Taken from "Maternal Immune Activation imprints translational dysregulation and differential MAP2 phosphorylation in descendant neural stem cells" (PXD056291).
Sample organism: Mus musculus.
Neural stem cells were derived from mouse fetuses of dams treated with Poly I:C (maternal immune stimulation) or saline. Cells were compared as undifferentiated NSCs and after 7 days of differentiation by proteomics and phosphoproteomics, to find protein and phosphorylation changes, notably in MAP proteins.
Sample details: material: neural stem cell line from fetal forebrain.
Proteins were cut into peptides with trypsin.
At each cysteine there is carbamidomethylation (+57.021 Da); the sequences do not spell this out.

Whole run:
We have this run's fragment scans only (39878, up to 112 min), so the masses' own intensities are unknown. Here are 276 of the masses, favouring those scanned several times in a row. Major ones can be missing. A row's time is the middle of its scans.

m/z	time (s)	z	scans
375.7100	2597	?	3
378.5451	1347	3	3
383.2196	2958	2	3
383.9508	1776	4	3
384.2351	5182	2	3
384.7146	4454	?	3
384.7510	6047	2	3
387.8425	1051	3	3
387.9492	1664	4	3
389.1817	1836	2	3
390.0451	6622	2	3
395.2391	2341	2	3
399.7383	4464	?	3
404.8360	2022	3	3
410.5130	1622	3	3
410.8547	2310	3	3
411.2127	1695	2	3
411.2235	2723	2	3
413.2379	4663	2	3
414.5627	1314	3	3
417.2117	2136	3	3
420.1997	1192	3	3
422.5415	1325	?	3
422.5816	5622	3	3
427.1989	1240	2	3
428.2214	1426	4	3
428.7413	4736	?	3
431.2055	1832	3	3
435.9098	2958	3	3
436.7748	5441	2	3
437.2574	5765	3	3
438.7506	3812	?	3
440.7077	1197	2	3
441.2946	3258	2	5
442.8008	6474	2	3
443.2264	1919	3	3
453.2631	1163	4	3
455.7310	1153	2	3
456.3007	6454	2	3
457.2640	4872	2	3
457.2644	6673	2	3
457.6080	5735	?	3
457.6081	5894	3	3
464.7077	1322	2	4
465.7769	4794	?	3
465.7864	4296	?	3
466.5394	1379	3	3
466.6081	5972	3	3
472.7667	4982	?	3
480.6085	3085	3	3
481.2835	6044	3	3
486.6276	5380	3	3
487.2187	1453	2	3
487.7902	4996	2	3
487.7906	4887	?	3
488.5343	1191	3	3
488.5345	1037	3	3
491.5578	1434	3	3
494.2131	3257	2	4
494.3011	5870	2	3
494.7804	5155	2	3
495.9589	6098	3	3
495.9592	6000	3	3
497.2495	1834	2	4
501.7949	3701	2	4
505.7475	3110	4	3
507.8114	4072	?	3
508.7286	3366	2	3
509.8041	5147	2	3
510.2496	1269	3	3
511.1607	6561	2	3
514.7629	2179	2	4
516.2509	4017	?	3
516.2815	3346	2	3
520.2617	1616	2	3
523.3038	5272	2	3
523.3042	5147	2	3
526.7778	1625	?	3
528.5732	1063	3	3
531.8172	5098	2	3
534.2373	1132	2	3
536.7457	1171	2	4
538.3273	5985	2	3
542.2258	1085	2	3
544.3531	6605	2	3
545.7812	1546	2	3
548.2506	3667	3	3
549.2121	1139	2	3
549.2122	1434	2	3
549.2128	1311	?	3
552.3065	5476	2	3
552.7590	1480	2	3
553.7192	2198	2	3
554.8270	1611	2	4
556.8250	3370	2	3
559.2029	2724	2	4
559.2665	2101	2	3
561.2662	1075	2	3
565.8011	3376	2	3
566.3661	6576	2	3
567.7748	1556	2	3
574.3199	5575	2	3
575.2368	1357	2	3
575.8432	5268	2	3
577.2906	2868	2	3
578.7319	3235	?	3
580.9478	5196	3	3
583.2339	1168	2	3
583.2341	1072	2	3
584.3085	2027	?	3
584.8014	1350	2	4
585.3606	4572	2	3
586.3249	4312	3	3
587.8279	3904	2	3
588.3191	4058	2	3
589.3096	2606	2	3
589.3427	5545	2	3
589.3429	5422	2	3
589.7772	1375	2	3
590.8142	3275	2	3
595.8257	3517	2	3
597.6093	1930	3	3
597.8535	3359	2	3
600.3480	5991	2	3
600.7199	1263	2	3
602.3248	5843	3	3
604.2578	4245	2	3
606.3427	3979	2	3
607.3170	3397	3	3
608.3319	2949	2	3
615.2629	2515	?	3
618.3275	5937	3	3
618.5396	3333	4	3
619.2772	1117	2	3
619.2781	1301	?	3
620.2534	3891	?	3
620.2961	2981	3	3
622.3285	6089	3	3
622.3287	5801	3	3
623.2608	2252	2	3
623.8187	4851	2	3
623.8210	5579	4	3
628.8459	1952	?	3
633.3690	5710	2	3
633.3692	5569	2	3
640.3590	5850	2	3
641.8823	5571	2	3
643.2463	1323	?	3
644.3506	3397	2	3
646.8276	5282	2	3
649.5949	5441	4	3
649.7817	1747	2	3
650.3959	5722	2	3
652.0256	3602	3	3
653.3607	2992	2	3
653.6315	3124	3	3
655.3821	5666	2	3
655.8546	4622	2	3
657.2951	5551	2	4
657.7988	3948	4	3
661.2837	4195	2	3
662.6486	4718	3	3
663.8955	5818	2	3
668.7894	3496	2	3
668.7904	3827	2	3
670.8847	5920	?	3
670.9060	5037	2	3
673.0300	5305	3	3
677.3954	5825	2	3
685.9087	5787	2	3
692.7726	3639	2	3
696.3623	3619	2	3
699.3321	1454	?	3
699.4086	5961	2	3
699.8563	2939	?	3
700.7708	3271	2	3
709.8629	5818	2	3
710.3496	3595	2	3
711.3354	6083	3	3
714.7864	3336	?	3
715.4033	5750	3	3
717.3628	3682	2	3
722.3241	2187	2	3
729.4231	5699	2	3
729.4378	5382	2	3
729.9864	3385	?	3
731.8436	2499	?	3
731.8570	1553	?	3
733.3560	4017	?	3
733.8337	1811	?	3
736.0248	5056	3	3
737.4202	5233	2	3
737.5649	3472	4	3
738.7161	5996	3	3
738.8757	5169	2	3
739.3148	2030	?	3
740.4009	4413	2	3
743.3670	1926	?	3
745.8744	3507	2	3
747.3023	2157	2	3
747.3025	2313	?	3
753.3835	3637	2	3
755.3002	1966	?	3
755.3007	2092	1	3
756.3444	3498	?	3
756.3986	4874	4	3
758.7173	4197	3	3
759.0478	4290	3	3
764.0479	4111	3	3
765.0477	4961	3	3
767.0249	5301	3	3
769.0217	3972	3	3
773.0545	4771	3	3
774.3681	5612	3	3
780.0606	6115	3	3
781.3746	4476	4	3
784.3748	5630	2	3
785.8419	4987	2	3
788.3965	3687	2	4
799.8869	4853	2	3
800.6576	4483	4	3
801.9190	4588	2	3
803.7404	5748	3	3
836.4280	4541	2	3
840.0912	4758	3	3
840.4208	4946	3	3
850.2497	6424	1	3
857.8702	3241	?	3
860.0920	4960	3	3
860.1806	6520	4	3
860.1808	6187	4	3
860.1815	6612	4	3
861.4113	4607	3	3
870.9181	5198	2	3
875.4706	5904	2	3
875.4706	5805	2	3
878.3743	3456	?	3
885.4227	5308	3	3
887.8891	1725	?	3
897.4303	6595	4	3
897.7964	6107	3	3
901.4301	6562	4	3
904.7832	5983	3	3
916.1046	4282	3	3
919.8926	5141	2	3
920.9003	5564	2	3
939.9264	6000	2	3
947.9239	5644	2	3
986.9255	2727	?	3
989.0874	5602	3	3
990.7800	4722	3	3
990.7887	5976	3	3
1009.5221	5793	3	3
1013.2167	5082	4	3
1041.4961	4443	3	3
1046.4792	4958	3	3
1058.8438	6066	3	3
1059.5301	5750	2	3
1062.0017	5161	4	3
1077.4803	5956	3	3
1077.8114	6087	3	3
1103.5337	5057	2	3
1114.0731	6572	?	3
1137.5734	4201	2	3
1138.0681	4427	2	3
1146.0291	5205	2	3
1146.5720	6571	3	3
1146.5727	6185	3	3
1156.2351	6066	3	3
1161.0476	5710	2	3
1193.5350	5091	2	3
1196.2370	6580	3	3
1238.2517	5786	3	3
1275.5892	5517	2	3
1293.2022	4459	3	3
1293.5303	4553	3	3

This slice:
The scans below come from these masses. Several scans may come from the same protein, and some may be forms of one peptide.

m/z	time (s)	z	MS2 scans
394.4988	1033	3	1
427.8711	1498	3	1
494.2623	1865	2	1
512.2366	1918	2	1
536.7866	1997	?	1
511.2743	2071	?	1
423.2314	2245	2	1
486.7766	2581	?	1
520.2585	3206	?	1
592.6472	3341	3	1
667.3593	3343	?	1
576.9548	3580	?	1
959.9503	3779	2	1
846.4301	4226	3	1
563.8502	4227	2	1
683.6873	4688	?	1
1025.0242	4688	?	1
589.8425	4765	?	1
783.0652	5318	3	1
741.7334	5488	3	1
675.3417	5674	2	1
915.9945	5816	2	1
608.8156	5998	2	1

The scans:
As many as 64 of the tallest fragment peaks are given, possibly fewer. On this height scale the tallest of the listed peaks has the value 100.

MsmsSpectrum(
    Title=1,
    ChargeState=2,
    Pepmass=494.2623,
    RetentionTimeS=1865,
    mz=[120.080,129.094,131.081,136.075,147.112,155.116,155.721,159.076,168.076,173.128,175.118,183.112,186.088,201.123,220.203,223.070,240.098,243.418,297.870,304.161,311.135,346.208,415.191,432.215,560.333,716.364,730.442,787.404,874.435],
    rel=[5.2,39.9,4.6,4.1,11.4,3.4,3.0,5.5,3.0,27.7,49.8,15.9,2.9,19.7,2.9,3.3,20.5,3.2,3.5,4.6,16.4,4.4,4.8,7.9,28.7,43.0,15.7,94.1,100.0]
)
Candidate sequences:
#1 ISAGNIQER (99%)
Peak labels: int. SA-CO (131.081), int. SA (159.076), a2+ (173.128), y1+ (175.118), b2-H2O+ (183.112), b2+ (201.123), y2+ (304.161), y3-NH3+ (415.191), y3+ (432.215), y6+ (716.364), y7+ (787.404), y8+ (874.435)

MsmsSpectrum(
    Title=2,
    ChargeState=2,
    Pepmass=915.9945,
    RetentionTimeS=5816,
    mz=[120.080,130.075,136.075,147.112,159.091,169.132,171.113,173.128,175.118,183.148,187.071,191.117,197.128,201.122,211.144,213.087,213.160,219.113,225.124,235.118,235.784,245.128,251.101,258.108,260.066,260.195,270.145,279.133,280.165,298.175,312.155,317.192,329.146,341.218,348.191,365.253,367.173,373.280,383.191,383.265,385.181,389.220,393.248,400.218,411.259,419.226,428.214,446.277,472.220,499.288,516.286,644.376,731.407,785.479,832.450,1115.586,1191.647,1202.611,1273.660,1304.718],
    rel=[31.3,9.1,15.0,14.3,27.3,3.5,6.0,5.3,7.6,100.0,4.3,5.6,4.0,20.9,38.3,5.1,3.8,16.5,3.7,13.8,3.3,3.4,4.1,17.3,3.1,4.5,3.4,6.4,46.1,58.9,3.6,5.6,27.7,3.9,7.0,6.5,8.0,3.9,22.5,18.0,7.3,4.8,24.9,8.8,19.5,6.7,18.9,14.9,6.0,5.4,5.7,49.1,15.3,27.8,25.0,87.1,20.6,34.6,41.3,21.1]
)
Candidate sequences:
#1 PISLFASPWTSPTWLK (99%)
Peak labels: imm F (120.080), y1+ (147.112), imm W (159.091), int. IS-CO (173.128), a2+ (183.148), int. FA-CO (191.117), int. IS (201.122), b2+ (211.144), int. FA (219.113), y2+ (260.195), b3-H2O+ (280.165), b3+ (298.175), int. SLF (348.191), a4+ (383.265), b4-H2O+ (393.248), b4+ (411.259), int. SLFA (419.226), y3+ (446.277), int. SPWT (472.220), y5+ (644.376), y6+ (731.407), y7+ (832.450), y9+ (1115.586), y10+ (1202.611), y11+ (1273.660)

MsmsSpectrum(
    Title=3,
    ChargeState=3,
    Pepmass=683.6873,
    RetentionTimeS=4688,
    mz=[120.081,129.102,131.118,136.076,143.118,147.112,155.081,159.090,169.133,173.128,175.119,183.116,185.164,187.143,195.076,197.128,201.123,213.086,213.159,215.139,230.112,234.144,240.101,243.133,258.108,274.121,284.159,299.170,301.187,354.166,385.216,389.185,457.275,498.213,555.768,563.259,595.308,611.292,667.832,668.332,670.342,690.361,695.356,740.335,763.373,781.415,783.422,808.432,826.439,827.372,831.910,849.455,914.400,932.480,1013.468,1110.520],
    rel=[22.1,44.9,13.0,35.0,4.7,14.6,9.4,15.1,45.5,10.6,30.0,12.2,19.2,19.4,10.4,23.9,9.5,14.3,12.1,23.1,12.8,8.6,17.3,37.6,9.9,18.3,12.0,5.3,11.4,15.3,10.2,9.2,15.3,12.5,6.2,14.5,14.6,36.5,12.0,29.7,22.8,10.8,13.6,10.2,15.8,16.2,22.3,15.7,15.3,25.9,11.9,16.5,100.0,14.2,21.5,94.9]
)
Candidate sequences:
#1 AGAAGSLGAGLIPVSSELCYR (90%)
Peak labels: imm Y (136.076), y1+ (175.119), int. PVS (284.159), int. LGAG (299.170), y3+ (498.213), y9++ (555.768), y4+ (611.292), b10-H2O+ (695.356), y5+ (740.335), b11-H2O+ (808.432), b11+ (826.439), y6+ (827.372), y7+ (914.400), y8+ (1013.468), y9+ (1110.520)

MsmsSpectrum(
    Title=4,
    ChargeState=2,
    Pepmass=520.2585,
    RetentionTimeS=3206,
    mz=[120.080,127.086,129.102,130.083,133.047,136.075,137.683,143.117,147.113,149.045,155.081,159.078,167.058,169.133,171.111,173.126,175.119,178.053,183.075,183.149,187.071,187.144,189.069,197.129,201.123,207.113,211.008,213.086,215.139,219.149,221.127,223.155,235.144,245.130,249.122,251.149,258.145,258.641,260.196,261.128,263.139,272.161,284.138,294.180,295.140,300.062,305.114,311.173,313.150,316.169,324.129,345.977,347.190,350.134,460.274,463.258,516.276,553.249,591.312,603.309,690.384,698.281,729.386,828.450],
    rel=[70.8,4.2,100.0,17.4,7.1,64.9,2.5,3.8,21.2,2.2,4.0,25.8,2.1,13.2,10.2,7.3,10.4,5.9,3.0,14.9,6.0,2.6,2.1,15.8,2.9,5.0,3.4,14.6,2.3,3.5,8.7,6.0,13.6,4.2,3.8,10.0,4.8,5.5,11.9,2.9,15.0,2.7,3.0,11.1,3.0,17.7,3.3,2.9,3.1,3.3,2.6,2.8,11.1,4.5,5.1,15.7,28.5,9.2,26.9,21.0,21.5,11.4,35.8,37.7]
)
Candidate sequences:
#1 DAYVMIAEK (99%)
Peak labels: y1-H2O+ (129.102), imm Y (136.075), y1+ (147.113), a2+ (159.078), b2+ (187.071), y2-H2O+ (258.145), int. MIA (316.169), y3+ (347.190), b3+ (350.134), y4+ (460.274), y5+ (591.312), y6+ (690.384)

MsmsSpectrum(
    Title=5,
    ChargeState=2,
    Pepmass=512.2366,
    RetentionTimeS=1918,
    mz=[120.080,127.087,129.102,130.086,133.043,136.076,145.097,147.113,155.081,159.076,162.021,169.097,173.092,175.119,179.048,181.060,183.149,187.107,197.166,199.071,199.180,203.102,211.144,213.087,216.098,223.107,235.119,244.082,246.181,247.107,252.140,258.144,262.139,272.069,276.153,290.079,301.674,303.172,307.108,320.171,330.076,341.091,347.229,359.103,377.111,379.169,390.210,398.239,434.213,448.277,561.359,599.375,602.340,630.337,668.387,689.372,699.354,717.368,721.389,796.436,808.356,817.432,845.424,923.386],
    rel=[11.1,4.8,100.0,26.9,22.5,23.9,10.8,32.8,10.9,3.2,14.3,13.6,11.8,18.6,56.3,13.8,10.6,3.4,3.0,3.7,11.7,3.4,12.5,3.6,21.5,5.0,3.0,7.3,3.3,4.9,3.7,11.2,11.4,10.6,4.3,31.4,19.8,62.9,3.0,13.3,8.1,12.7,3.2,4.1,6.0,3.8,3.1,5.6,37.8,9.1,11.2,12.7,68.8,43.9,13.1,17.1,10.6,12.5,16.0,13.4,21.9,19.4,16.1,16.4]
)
Candidate sequences:
#1 YRNPVSQC (98%)
Peak labels: imm C(cam) (133.043), imm Y (136.076), y1+ (179.048), y2-NH3+ (290.079), y2+ (307.108), b2+ (320.171), y3-NH3+ (377.111), b3+ (434.213), a5+ (602.340), b5+ (630.337), a6+ (689.372), b6-H2O+ (699.354), b6+ (717.368), a7+ (817.432), b7+ (845.424)

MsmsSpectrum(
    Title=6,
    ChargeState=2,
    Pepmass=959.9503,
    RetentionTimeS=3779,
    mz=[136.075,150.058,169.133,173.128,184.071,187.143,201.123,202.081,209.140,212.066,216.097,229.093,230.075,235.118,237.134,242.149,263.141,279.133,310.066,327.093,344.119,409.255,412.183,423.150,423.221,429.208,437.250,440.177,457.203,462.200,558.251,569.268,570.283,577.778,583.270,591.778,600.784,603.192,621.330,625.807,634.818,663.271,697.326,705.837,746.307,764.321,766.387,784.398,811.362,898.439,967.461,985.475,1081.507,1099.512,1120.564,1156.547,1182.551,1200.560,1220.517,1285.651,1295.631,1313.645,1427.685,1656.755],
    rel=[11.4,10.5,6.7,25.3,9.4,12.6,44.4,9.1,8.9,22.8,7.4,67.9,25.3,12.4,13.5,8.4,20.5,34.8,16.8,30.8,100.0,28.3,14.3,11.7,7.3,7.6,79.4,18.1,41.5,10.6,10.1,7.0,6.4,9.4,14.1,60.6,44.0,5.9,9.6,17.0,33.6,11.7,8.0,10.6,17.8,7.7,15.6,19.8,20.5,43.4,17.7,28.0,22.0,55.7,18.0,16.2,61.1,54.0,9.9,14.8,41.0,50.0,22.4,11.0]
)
Candidate sequences: no confident match

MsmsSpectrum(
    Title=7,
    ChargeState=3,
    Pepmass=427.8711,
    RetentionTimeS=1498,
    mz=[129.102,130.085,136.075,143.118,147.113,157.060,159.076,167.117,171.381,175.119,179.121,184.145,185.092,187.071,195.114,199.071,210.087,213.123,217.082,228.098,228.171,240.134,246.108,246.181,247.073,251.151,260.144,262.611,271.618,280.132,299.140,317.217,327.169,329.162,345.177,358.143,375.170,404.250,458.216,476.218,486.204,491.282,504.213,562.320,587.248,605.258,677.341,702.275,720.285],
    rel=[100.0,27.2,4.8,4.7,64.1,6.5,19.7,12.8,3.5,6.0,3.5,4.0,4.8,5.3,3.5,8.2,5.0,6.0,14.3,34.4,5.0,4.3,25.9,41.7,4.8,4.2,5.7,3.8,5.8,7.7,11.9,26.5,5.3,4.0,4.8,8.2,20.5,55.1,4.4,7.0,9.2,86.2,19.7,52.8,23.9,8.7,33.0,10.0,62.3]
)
Candidate sequences:
#1 KMDETDASSAVK (99%)
Peak labels: y1-H2O+ (129.102), y1-NH3+ (130.085), y1+ (147.113), int. AS (159.076), int. DA (187.071), int. TD-H2O (199.071), int. TD (217.082), int. ASS-H2O (228.098), y2-H2O+ (228.171), int. ASS (246.108), y2+ (246.181), int. MD (247.073), b2+ (260.144), y3+ (317.217), int. SSAV (345.177), b3-NH3+ (358.143), b3+ (375.170), y4+ (404.250), a4+ (476.218), b4-H2O+ (486.204), y5+ (491.282), b4+ (504.213), y6+ (562.320), b5-H2O+ (587.248), b5+ (605.258), y7+ (677.341), b6-H2O+ (702.275), b6+ (720.285)

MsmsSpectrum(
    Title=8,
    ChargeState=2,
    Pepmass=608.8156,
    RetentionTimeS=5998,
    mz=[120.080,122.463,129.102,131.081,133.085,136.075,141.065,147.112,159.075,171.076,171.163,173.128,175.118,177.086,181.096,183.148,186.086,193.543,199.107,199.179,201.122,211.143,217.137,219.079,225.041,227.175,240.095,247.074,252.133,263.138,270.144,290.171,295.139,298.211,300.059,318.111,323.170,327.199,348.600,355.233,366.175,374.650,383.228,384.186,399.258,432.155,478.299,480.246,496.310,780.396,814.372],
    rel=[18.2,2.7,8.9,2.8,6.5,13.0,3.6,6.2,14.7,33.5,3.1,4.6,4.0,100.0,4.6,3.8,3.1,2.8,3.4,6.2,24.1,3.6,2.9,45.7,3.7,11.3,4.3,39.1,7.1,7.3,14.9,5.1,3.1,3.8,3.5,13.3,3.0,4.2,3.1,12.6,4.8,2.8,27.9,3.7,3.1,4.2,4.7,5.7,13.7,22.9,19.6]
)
Candidate sequences:
#1 DMANPTALLLSA (99%)
Peak labels: y2-H2O+ (159.075), int. LS-CO (173.128), y2+ (177.086), int. PT-H2O (181.096), int. AN (186.086), int. PT (199.107), int. LL-CO (199.179), int. LS (201.122), a2+ (219.079), int. LL (227.175), b2+ (247.074), int. PTA-H2O (252.133), int. PTA (270.144), y3+ (290.171), int. ALL (298.211), b3+ (318.111), int. PTAL (383.228), int. ANPT (384.186), int. TALL (399.258), b4+ (432.155), int. PTALL (496.310), b8+ (814.372)

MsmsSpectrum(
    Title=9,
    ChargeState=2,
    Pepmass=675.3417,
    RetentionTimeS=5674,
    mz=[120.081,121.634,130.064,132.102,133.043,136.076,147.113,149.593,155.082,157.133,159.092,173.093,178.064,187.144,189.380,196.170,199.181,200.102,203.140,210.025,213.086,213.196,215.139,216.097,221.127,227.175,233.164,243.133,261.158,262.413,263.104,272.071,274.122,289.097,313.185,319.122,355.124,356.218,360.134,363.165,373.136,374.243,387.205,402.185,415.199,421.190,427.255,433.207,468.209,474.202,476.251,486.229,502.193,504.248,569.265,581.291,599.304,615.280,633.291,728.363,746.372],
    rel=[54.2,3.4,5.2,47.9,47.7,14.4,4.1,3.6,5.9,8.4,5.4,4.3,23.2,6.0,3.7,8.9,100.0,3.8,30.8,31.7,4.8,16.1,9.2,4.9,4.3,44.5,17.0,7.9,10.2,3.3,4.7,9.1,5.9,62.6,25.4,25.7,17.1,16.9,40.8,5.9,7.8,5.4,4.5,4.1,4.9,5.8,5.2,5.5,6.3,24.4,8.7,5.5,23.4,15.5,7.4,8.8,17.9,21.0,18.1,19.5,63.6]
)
Candidate sequences:
#1 LLEAGDFICQAL (99%)
Peak labels: imm F (120.081), y1+ (132.102), imm C(cam) (133.043), a2+ (199.181), int. QA (200.102), y2+ (203.140), int. LE-CO (215.139), b2+ (227.175), int. FI-CO (233.164), int. LE (243.133), int. FI (261.158), int. DF (263.104), int. IC (274.122), int. CQ (289.097), y3-H2O+ (313.185), b3+ (356.218), int. CQA (360.134), int. EAGD (373.136), int. FIC (421.190), b4+ (427.255), int. GDFI (433.207), y4-NH3+ (474.202), b6-H2O+ (581.291), b6+ (599.304), b7-H2O+ (728.363), b7+ (746.372)

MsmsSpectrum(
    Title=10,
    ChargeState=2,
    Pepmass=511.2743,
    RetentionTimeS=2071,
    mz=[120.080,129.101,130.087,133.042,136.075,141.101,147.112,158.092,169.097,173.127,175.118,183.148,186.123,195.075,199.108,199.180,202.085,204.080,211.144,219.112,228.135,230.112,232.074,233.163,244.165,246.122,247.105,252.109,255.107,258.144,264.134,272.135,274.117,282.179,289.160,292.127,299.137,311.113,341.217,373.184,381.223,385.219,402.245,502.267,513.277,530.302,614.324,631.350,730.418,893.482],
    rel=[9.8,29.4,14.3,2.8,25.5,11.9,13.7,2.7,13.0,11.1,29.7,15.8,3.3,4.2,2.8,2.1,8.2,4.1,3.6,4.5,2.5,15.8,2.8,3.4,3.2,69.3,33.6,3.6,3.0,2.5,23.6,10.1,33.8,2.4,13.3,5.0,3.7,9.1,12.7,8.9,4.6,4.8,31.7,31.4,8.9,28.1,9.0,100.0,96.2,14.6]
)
Candidate sequences:
#1 QYVTQINR (99%)
Peak labels: imm Y (136.075), y1-NH3+ (158.092), y1+ (175.118), int. IN (228.135), int. TQ (230.112), a2+ (264.134), y2-NH3+ (272.135), b2-H2O+ (274.117), y2+ (289.160), b2+ (292.127), b3-H2O+ (373.184), y3-NH3+ (385.219), y3+ (402.245), precursor-H2O++ (502.267), y4-NH3+ (513.277), y4+ (530.302), y5-NH3+ (614.324), y5+ (631.350), y6+ (730.418), y7+ (893.482)

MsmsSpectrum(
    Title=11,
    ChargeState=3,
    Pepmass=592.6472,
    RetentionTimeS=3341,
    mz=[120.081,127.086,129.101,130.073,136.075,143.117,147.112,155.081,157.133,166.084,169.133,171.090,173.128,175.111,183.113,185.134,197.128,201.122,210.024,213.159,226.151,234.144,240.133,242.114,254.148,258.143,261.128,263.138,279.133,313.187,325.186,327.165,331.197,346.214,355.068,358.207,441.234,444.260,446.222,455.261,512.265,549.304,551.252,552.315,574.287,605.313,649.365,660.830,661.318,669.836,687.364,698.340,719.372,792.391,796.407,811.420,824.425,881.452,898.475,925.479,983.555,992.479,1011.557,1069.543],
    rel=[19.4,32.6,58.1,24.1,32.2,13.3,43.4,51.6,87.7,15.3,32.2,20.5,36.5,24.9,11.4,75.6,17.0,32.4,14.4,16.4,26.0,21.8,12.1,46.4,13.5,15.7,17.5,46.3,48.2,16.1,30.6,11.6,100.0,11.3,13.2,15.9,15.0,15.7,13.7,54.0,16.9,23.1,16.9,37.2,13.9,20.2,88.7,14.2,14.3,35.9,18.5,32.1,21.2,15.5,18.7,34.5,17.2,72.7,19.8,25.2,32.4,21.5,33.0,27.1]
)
Candidate sequences:
#1 ALGPVESLQGHLQDPSK (99%)
Peak labels: y1-H2O+ (129.101), y1+ (147.112), a2+ (157.133), y2+ (234.144), int. GPV (254.148), y5-NH3++ (279.133), y3-H2O+ (313.187), y3+ (331.197), y8++ (441.234), y4+ (446.222), y14+++ (512.265), b6-H2O+ (549.304), y5+ (574.287), y11++ (605.313), y12-H2O++ (660.830), y12-NH3++ (661.318), y12++ (669.836), y6+ (687.364), y13++ (719.372), y15++ (796.407), y7+ (824.425), y8+ (881.452), y9-NH3+ (992.479)

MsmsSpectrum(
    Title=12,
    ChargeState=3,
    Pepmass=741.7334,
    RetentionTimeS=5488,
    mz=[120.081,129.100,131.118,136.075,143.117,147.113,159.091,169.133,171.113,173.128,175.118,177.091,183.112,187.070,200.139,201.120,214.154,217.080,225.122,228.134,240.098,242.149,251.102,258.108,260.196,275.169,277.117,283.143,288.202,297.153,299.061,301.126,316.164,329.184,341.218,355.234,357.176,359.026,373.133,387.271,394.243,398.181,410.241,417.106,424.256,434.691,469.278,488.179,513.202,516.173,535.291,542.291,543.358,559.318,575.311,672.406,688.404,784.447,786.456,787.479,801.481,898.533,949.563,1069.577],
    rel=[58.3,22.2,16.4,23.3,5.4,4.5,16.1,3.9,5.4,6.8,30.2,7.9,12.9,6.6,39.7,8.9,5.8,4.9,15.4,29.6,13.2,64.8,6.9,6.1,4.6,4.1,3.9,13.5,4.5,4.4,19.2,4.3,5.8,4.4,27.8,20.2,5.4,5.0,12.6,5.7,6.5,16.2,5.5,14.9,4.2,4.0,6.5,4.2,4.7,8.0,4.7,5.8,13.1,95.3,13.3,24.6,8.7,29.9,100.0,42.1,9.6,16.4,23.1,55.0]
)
Candidate sequences:
#1 NLIQISIQEDPWNLPSSIR (99%)
Peak labels: imm W (159.091), y1+ (175.118), a2+ (200.139), int. IQ-CO (214.154), b2+ (228.134), int. QE-H2O (240.098), int. IQ (242.149), int. QE (258.108), y2+ (288.202), int. QIS (329.184), b3+ (341.218), int. LIQ (355.234), int. QED (373.133), int. PWN (398.181), b4+ (469.278), y9++ (535.291), y5-NH3+ (542.291), y5+ (559.318), y6+ (672.406), y9+ (1069.577)

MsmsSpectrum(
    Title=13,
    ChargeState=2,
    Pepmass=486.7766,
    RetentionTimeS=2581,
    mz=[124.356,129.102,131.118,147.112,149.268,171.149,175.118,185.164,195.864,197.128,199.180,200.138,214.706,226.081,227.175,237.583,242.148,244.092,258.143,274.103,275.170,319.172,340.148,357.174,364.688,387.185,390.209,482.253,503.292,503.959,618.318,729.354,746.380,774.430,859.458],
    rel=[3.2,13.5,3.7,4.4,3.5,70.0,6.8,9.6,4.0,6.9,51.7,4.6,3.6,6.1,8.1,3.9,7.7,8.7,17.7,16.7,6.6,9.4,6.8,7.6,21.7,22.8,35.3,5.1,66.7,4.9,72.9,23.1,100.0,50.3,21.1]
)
Candidate sequences:
#1 ILQDIASGR (99%)
Peak labels: y1+ (175.118), a2+ (199.180), b2+ (227.175), int. LQ (242.148), int. QD (244.092), y3+ (319.172), int. LQD (357.174), y7-H2O++ (364.688), int. DIAS (387.185), y4+ (390.209), y5+ (503.292), y6+ (618.318), y7-NH3+ (729.354), y7+ (746.380), y8+ (859.458)

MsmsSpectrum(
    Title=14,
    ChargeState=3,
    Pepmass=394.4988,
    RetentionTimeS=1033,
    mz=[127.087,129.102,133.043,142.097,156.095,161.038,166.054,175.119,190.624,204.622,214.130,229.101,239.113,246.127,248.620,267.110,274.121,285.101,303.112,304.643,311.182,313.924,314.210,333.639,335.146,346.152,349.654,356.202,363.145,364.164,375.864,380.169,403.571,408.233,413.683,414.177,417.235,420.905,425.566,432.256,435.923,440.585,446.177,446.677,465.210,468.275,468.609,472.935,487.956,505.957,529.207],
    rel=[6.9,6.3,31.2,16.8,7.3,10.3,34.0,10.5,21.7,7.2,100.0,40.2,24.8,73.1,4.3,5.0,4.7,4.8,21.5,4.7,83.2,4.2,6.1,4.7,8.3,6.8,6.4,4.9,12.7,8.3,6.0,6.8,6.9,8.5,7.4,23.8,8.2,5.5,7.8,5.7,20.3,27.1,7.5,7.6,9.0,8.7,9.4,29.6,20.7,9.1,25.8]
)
Candidate sequences:
#1 CLQNHPEHM[+15.9949] (99%)
Peak labels: a1+ (133.043), y1+ (166.054), y2-CH4SO+ (239.113), a2+ (246.127), b2+ (274.121), y2-H2O+ (285.101), y2+ (303.112), y5++ (333.639), int. HPE-H2O (346.152), int. HPE (364.164), int. QNH (380.169), y7-NH3++ (446.177), y7-NH3++ iso1 (446.677), y4-CH4SO+ (465.210), y4+ (529.207)

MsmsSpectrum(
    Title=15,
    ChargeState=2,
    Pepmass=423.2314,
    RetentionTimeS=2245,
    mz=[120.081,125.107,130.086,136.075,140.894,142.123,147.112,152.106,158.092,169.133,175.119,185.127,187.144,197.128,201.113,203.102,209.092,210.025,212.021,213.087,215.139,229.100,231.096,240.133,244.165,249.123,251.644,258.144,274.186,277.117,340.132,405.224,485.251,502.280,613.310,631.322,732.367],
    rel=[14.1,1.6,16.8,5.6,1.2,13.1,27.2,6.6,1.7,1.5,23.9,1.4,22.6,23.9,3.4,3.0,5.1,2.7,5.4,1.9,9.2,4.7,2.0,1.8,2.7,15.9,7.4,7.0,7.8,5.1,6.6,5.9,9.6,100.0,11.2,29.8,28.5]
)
Candidate sequences:
#1 LTEPMVR (99%)
Peak labels: y1-NH3+ (158.092), y1+ (175.119), a2+ (187.144), b2-H2O+ (197.128), int. TE-CO (203.102), int. TE-H2O (213.087), b2+ (215.139), int. PM (229.100), int. TE (231.096), y4++ (251.644), y2+ (274.186), y3+ (405.224), y4-NH3+ (485.251), y4+ (502.280), y5-H2O+ (613.310), y5+ (631.322), y6+ (732.367)

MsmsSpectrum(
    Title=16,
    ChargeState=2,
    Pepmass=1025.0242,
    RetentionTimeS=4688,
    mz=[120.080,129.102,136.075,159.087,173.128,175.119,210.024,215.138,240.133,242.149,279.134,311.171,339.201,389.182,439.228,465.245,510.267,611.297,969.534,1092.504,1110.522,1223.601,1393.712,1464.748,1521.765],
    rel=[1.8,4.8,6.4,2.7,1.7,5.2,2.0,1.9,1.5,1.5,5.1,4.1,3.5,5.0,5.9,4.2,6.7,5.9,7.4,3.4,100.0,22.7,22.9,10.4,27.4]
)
Same neutral mass as scan 3, in a different charge state and at about the same time. The peaks in common include that scan's y1+, y4+ and y9+.
Candidate sequences:
#1 AGAAGSLGAGLIPVSSELCYR (90%)
Peak labels: imm Y (136.075), y1+ (175.119), int. LGA (242.149), b7-H2O+ (510.267), y4+ (611.297), y9-H2O+ (1092.504), y9+ (1110.522), y10+ (1223.601), y12+ (1393.712), y13+ (1464.748), y14+ (1521.765)

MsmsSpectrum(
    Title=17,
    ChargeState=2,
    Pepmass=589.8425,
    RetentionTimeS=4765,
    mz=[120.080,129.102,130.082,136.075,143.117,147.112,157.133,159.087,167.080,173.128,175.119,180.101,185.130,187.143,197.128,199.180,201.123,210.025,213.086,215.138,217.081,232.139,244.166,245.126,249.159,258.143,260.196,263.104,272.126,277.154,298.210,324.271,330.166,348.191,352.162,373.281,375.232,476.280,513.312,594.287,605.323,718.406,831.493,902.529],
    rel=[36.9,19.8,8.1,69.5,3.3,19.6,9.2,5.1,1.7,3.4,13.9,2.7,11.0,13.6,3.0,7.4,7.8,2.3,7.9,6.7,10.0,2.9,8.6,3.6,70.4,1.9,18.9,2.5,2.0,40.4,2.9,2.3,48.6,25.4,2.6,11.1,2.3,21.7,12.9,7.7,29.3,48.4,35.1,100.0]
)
Candidate sequences:
#1 YLALLETLSR (99%)
Peak labels: imm Y (136.075), int. LS-CO (173.128), y1+ (175.119), int. TL-CO (187.143), int. TL-H2O (197.128), int. LS (201.123), int. TL (215.138), y2-NH3+ (245.126), a2+ (249.159), b2+ (277.154), int. LAL (298.210), b3+ (348.191), y3+ (375.232), y4+ (476.280), y5+ (605.323), y6+ (718.406), y7+ (831.493), y8+ (902.529)

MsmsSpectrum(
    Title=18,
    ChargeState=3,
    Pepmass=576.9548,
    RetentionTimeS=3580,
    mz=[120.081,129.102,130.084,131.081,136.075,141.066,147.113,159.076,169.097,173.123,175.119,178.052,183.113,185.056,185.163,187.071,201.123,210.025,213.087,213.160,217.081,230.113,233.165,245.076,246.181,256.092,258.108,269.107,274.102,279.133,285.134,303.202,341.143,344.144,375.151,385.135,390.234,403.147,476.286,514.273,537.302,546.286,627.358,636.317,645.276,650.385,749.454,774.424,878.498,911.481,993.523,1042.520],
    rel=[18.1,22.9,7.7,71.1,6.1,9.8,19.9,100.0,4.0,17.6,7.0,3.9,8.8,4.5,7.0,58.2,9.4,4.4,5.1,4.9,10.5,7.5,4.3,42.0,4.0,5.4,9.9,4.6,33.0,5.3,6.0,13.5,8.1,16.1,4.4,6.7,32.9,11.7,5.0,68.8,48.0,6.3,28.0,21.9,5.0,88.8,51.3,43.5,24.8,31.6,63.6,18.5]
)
Candidate sequences:
#1 DAATVTQMHFLPGQGR (99%)
Peak labels: imm F (120.081), a2+ (159.076), y1+ (175.119), b2+ (187.071), a3+ (230.113), b3+ (258.108), b4-H2O+ (341.143), y5+ (514.273), y6+ (627.358), y11++ (636.317), y7+ (774.424), y8+ (911.481), y9+ (1042.520)

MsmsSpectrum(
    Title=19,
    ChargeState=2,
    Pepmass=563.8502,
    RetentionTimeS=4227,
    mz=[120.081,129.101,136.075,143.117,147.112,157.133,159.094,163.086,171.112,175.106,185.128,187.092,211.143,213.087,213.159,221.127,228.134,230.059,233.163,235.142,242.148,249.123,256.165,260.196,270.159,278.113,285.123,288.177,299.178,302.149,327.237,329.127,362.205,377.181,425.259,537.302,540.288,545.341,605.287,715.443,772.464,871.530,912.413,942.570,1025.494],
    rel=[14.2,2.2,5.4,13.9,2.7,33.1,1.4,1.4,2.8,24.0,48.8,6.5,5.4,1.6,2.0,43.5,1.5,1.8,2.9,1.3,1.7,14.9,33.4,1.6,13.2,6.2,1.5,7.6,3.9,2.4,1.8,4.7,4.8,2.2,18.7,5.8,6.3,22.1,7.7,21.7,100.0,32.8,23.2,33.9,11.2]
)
Candidate sequences:
#1 ALAVGGLGSIIR (90%)
Peak labels: int. AV-CO (143.117), a2+ (157.133), int. AV (171.112), b2+ (185.128), int. AVG (228.134), b3+ (256.165), y5+ (545.341), y7+ (715.443), y8+ (772.464), y9+ (871.530), y10+ (942.570)

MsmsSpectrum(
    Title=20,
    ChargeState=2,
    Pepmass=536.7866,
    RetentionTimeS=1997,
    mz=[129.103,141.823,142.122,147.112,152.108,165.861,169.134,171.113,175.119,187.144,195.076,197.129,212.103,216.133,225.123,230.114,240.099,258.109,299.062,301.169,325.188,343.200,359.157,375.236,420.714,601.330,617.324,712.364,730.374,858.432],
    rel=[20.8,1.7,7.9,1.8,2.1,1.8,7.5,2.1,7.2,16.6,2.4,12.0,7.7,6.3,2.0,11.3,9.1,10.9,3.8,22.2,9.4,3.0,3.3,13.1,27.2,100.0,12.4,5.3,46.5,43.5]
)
Candidate sequences:
#1 LTQEPESIR (99%)
Peak labels: y1+ (175.119), a2+ (187.144), b2-H2O+ (197.129), int. TQ-H2O (212.103), int. TQ (230.114), int. QE-H2O (240.099), int. QE (258.109), y5++ (301.169), b3-H2O+ (325.188), b3+ (343.200), int. TQE (359.157), y3+ (375.236), y7-H2O++ (420.714), y5+ (601.330), y6-H2O+ (712.364), y6+ (730.374), y7+ (858.432)

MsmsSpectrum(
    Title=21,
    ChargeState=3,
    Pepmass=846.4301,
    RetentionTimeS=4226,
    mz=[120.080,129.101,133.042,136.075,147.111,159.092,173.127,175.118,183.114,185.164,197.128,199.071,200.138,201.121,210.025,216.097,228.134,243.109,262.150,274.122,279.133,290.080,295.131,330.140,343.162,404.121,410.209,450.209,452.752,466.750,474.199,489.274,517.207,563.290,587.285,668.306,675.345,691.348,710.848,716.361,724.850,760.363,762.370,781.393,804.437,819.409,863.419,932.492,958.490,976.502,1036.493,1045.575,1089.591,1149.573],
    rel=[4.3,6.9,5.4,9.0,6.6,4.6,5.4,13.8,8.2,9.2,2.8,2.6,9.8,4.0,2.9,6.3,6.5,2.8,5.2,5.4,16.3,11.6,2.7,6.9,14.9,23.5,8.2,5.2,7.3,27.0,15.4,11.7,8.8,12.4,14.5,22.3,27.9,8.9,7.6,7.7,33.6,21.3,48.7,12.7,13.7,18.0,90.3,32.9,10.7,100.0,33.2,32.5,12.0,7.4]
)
Candidate sequences:
#1 IPQSHIQQICENILTSGENLSR (99%)
Peak labels: imm C(cam) (133.042), int. LS-CO (173.127), y1+ (175.118), int. LS-H2O (183.114), int. NI-CO (200.138), int. LS (201.121), int. QS (216.097), int. NI (228.134), y2+ (262.150), int. IC (274.122), int. CE (290.080), int. CEN (404.121), int. PQSH (450.209), b8++ (466.750), y4+ (489.274), int. ICEN (517.207), b5+ (563.290), y6+ (675.345), int. PQSHIQ (691.348), b12++ (724.850), y7+ (762.370), b13++ (781.393), b7+ (804.437), y8+ (863.419), b8+ (932.492), y9-H2O+ (958.490), y9+ (976.502), b9+ (1045.575), y10+ (1089.591)

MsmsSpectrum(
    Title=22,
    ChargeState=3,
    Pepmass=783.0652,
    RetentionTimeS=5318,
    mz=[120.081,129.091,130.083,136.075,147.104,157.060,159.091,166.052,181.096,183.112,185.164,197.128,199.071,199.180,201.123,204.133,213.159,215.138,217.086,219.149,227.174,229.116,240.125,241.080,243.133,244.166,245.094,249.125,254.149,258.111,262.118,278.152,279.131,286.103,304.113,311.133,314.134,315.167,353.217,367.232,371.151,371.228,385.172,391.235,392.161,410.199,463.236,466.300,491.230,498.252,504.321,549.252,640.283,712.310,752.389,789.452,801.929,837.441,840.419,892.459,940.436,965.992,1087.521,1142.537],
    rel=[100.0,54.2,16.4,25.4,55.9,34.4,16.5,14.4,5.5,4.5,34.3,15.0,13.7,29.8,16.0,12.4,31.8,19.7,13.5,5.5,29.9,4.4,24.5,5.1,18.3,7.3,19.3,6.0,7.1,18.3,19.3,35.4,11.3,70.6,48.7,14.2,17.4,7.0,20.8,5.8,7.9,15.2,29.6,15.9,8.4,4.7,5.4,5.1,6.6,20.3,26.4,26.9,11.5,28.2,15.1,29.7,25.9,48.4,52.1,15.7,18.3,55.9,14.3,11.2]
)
Candidate sequences:
#1 SSEIEQAVQSLDRN[+0.9840]GIDLLMK (90%)
Peak labels: y1-NH3+ (130.083), b2-H2O+ (157.060), y2+ (278.152), b3-H2O+ (286.103), b3+ (304.113), y3+ (391.235), y4+ (504.321), y13++ (752.389), y7+ (789.452), y14++ (801.929), y15++ (837.441), y16-H2O++ (892.459), y17++ (965.992)

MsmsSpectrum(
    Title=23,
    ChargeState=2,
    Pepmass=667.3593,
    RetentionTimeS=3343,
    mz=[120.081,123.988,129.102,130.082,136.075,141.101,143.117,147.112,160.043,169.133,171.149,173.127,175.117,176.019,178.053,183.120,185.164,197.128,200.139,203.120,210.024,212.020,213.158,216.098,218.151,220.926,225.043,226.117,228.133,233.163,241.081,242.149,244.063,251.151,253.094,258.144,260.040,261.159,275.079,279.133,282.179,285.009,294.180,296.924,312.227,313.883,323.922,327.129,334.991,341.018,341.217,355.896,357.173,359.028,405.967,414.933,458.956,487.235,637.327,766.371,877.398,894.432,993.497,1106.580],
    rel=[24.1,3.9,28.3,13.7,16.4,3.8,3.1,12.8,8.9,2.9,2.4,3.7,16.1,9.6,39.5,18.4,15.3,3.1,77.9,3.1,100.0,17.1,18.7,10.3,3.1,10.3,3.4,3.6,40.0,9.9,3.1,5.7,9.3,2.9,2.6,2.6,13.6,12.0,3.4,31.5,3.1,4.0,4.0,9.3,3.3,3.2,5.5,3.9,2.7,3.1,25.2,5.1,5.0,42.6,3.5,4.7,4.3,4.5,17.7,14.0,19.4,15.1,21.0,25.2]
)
Candidate sequences:
#1 NILVQESQQFK (99%)
Peak labels: imm F (120.081), y1-H2O+ (129.102), y1+ (147.112), a2+ (200.139), b2+ (228.133), y2+ (294.180), b3+ (341.217), int. VQE (357.173), y5+ (637.327), y6+ (766.371), y7-NH3+ (877.398), y7+ (894.432), y8+ (993.497), y9+ (1106.580)

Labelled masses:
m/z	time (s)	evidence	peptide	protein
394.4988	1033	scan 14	CLQNHPEHM[+15.9949]	Gpd1
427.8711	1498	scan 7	KMDETDASSAVK	Tardbp
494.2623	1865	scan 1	ISAGNIQER	Prex1
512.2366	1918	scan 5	YRNPVSQC	Tardbp
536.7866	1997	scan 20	LTQEPESIR	Cltb
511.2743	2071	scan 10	QYVTQINR	Prex1
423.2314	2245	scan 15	LTEPMVR	Ndufs1
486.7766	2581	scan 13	ILQDIASGR	Ndufs1
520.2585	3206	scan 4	DAYVMIAEK	Prex1
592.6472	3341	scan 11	ALGPVESLQGHLQDPSK	Llgl1
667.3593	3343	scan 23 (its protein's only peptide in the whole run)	NILVQESQQFK	Mtcl2 (rests on one peptide)
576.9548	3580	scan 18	DAATVTQMHFLPGQGR	Llgl1
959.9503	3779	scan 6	no label	-
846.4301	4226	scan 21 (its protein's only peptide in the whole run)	IPQSHIQQICENILTSGENLSR	Lancl1 (rests on one peptide)
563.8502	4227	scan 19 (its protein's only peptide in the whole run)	ALAVGGLGSIIR	Arpc5l (rests on one peptide)
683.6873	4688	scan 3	AGAAGSLGAGLIPVSSELCYR	Prex1
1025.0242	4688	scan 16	AGAAGSLGAGLIPVSSELCYR	Prex1
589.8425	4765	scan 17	YLALLETLSR	Slc12a9
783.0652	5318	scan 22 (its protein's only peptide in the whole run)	SSEIEQAVQSLDRN[+0.9840]GIDLLMK	Arpc5l (rests on one peptide)
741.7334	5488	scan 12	NLIQISIQEDPWNLPSSIR	Prex1
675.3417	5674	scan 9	LLEAGDFICQAL	Hmgcl
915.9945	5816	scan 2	PISLFASPWTSPTWLK	Gba1
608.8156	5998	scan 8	DMANPTALLLSA	Idh3a

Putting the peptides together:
- Scans 1, 3, 4, 10, 12 and 16: 5 peptides of Phosphatidylinositol 3,4,5-trisphosphate-dependent Rac exchanger 1 protein (Prex1, Q69ZK0). These scans cover residues 276-284, 399-407, 1084-1091, 1263-1281 and 1545-1565 of its 1650 residues.
- Scans 5 and 7: 2 peptides of TAR DNA-binding protein 43 (Tardbp, Q921F2). These scans cover residues 43-50 and 84-95 of its 414 residues.
- Scans 11 and 18: 2 peptides of Lethal(2) giant larvae protein homolog 1 (Llgl1, Q80Y17). These scans cover residues 74-89 and 193-209 of its 1036 residues.
- Scans 13 and 15: 2 peptides of NADH-ubiquinone oxidoreductase 75 kDa subunit, mitochondrial (Ndufs1, Q91VD9). These scans cover residues 302-308 and 451-459 of its 727 residues.
- Scans 19 and 22: 2 peptides of Actin-related protein 2/3 complex subunit 5-like protein (Arpc5l, Q9D898). These scans cover residues 90-110 and 134-145 of its 153 residues.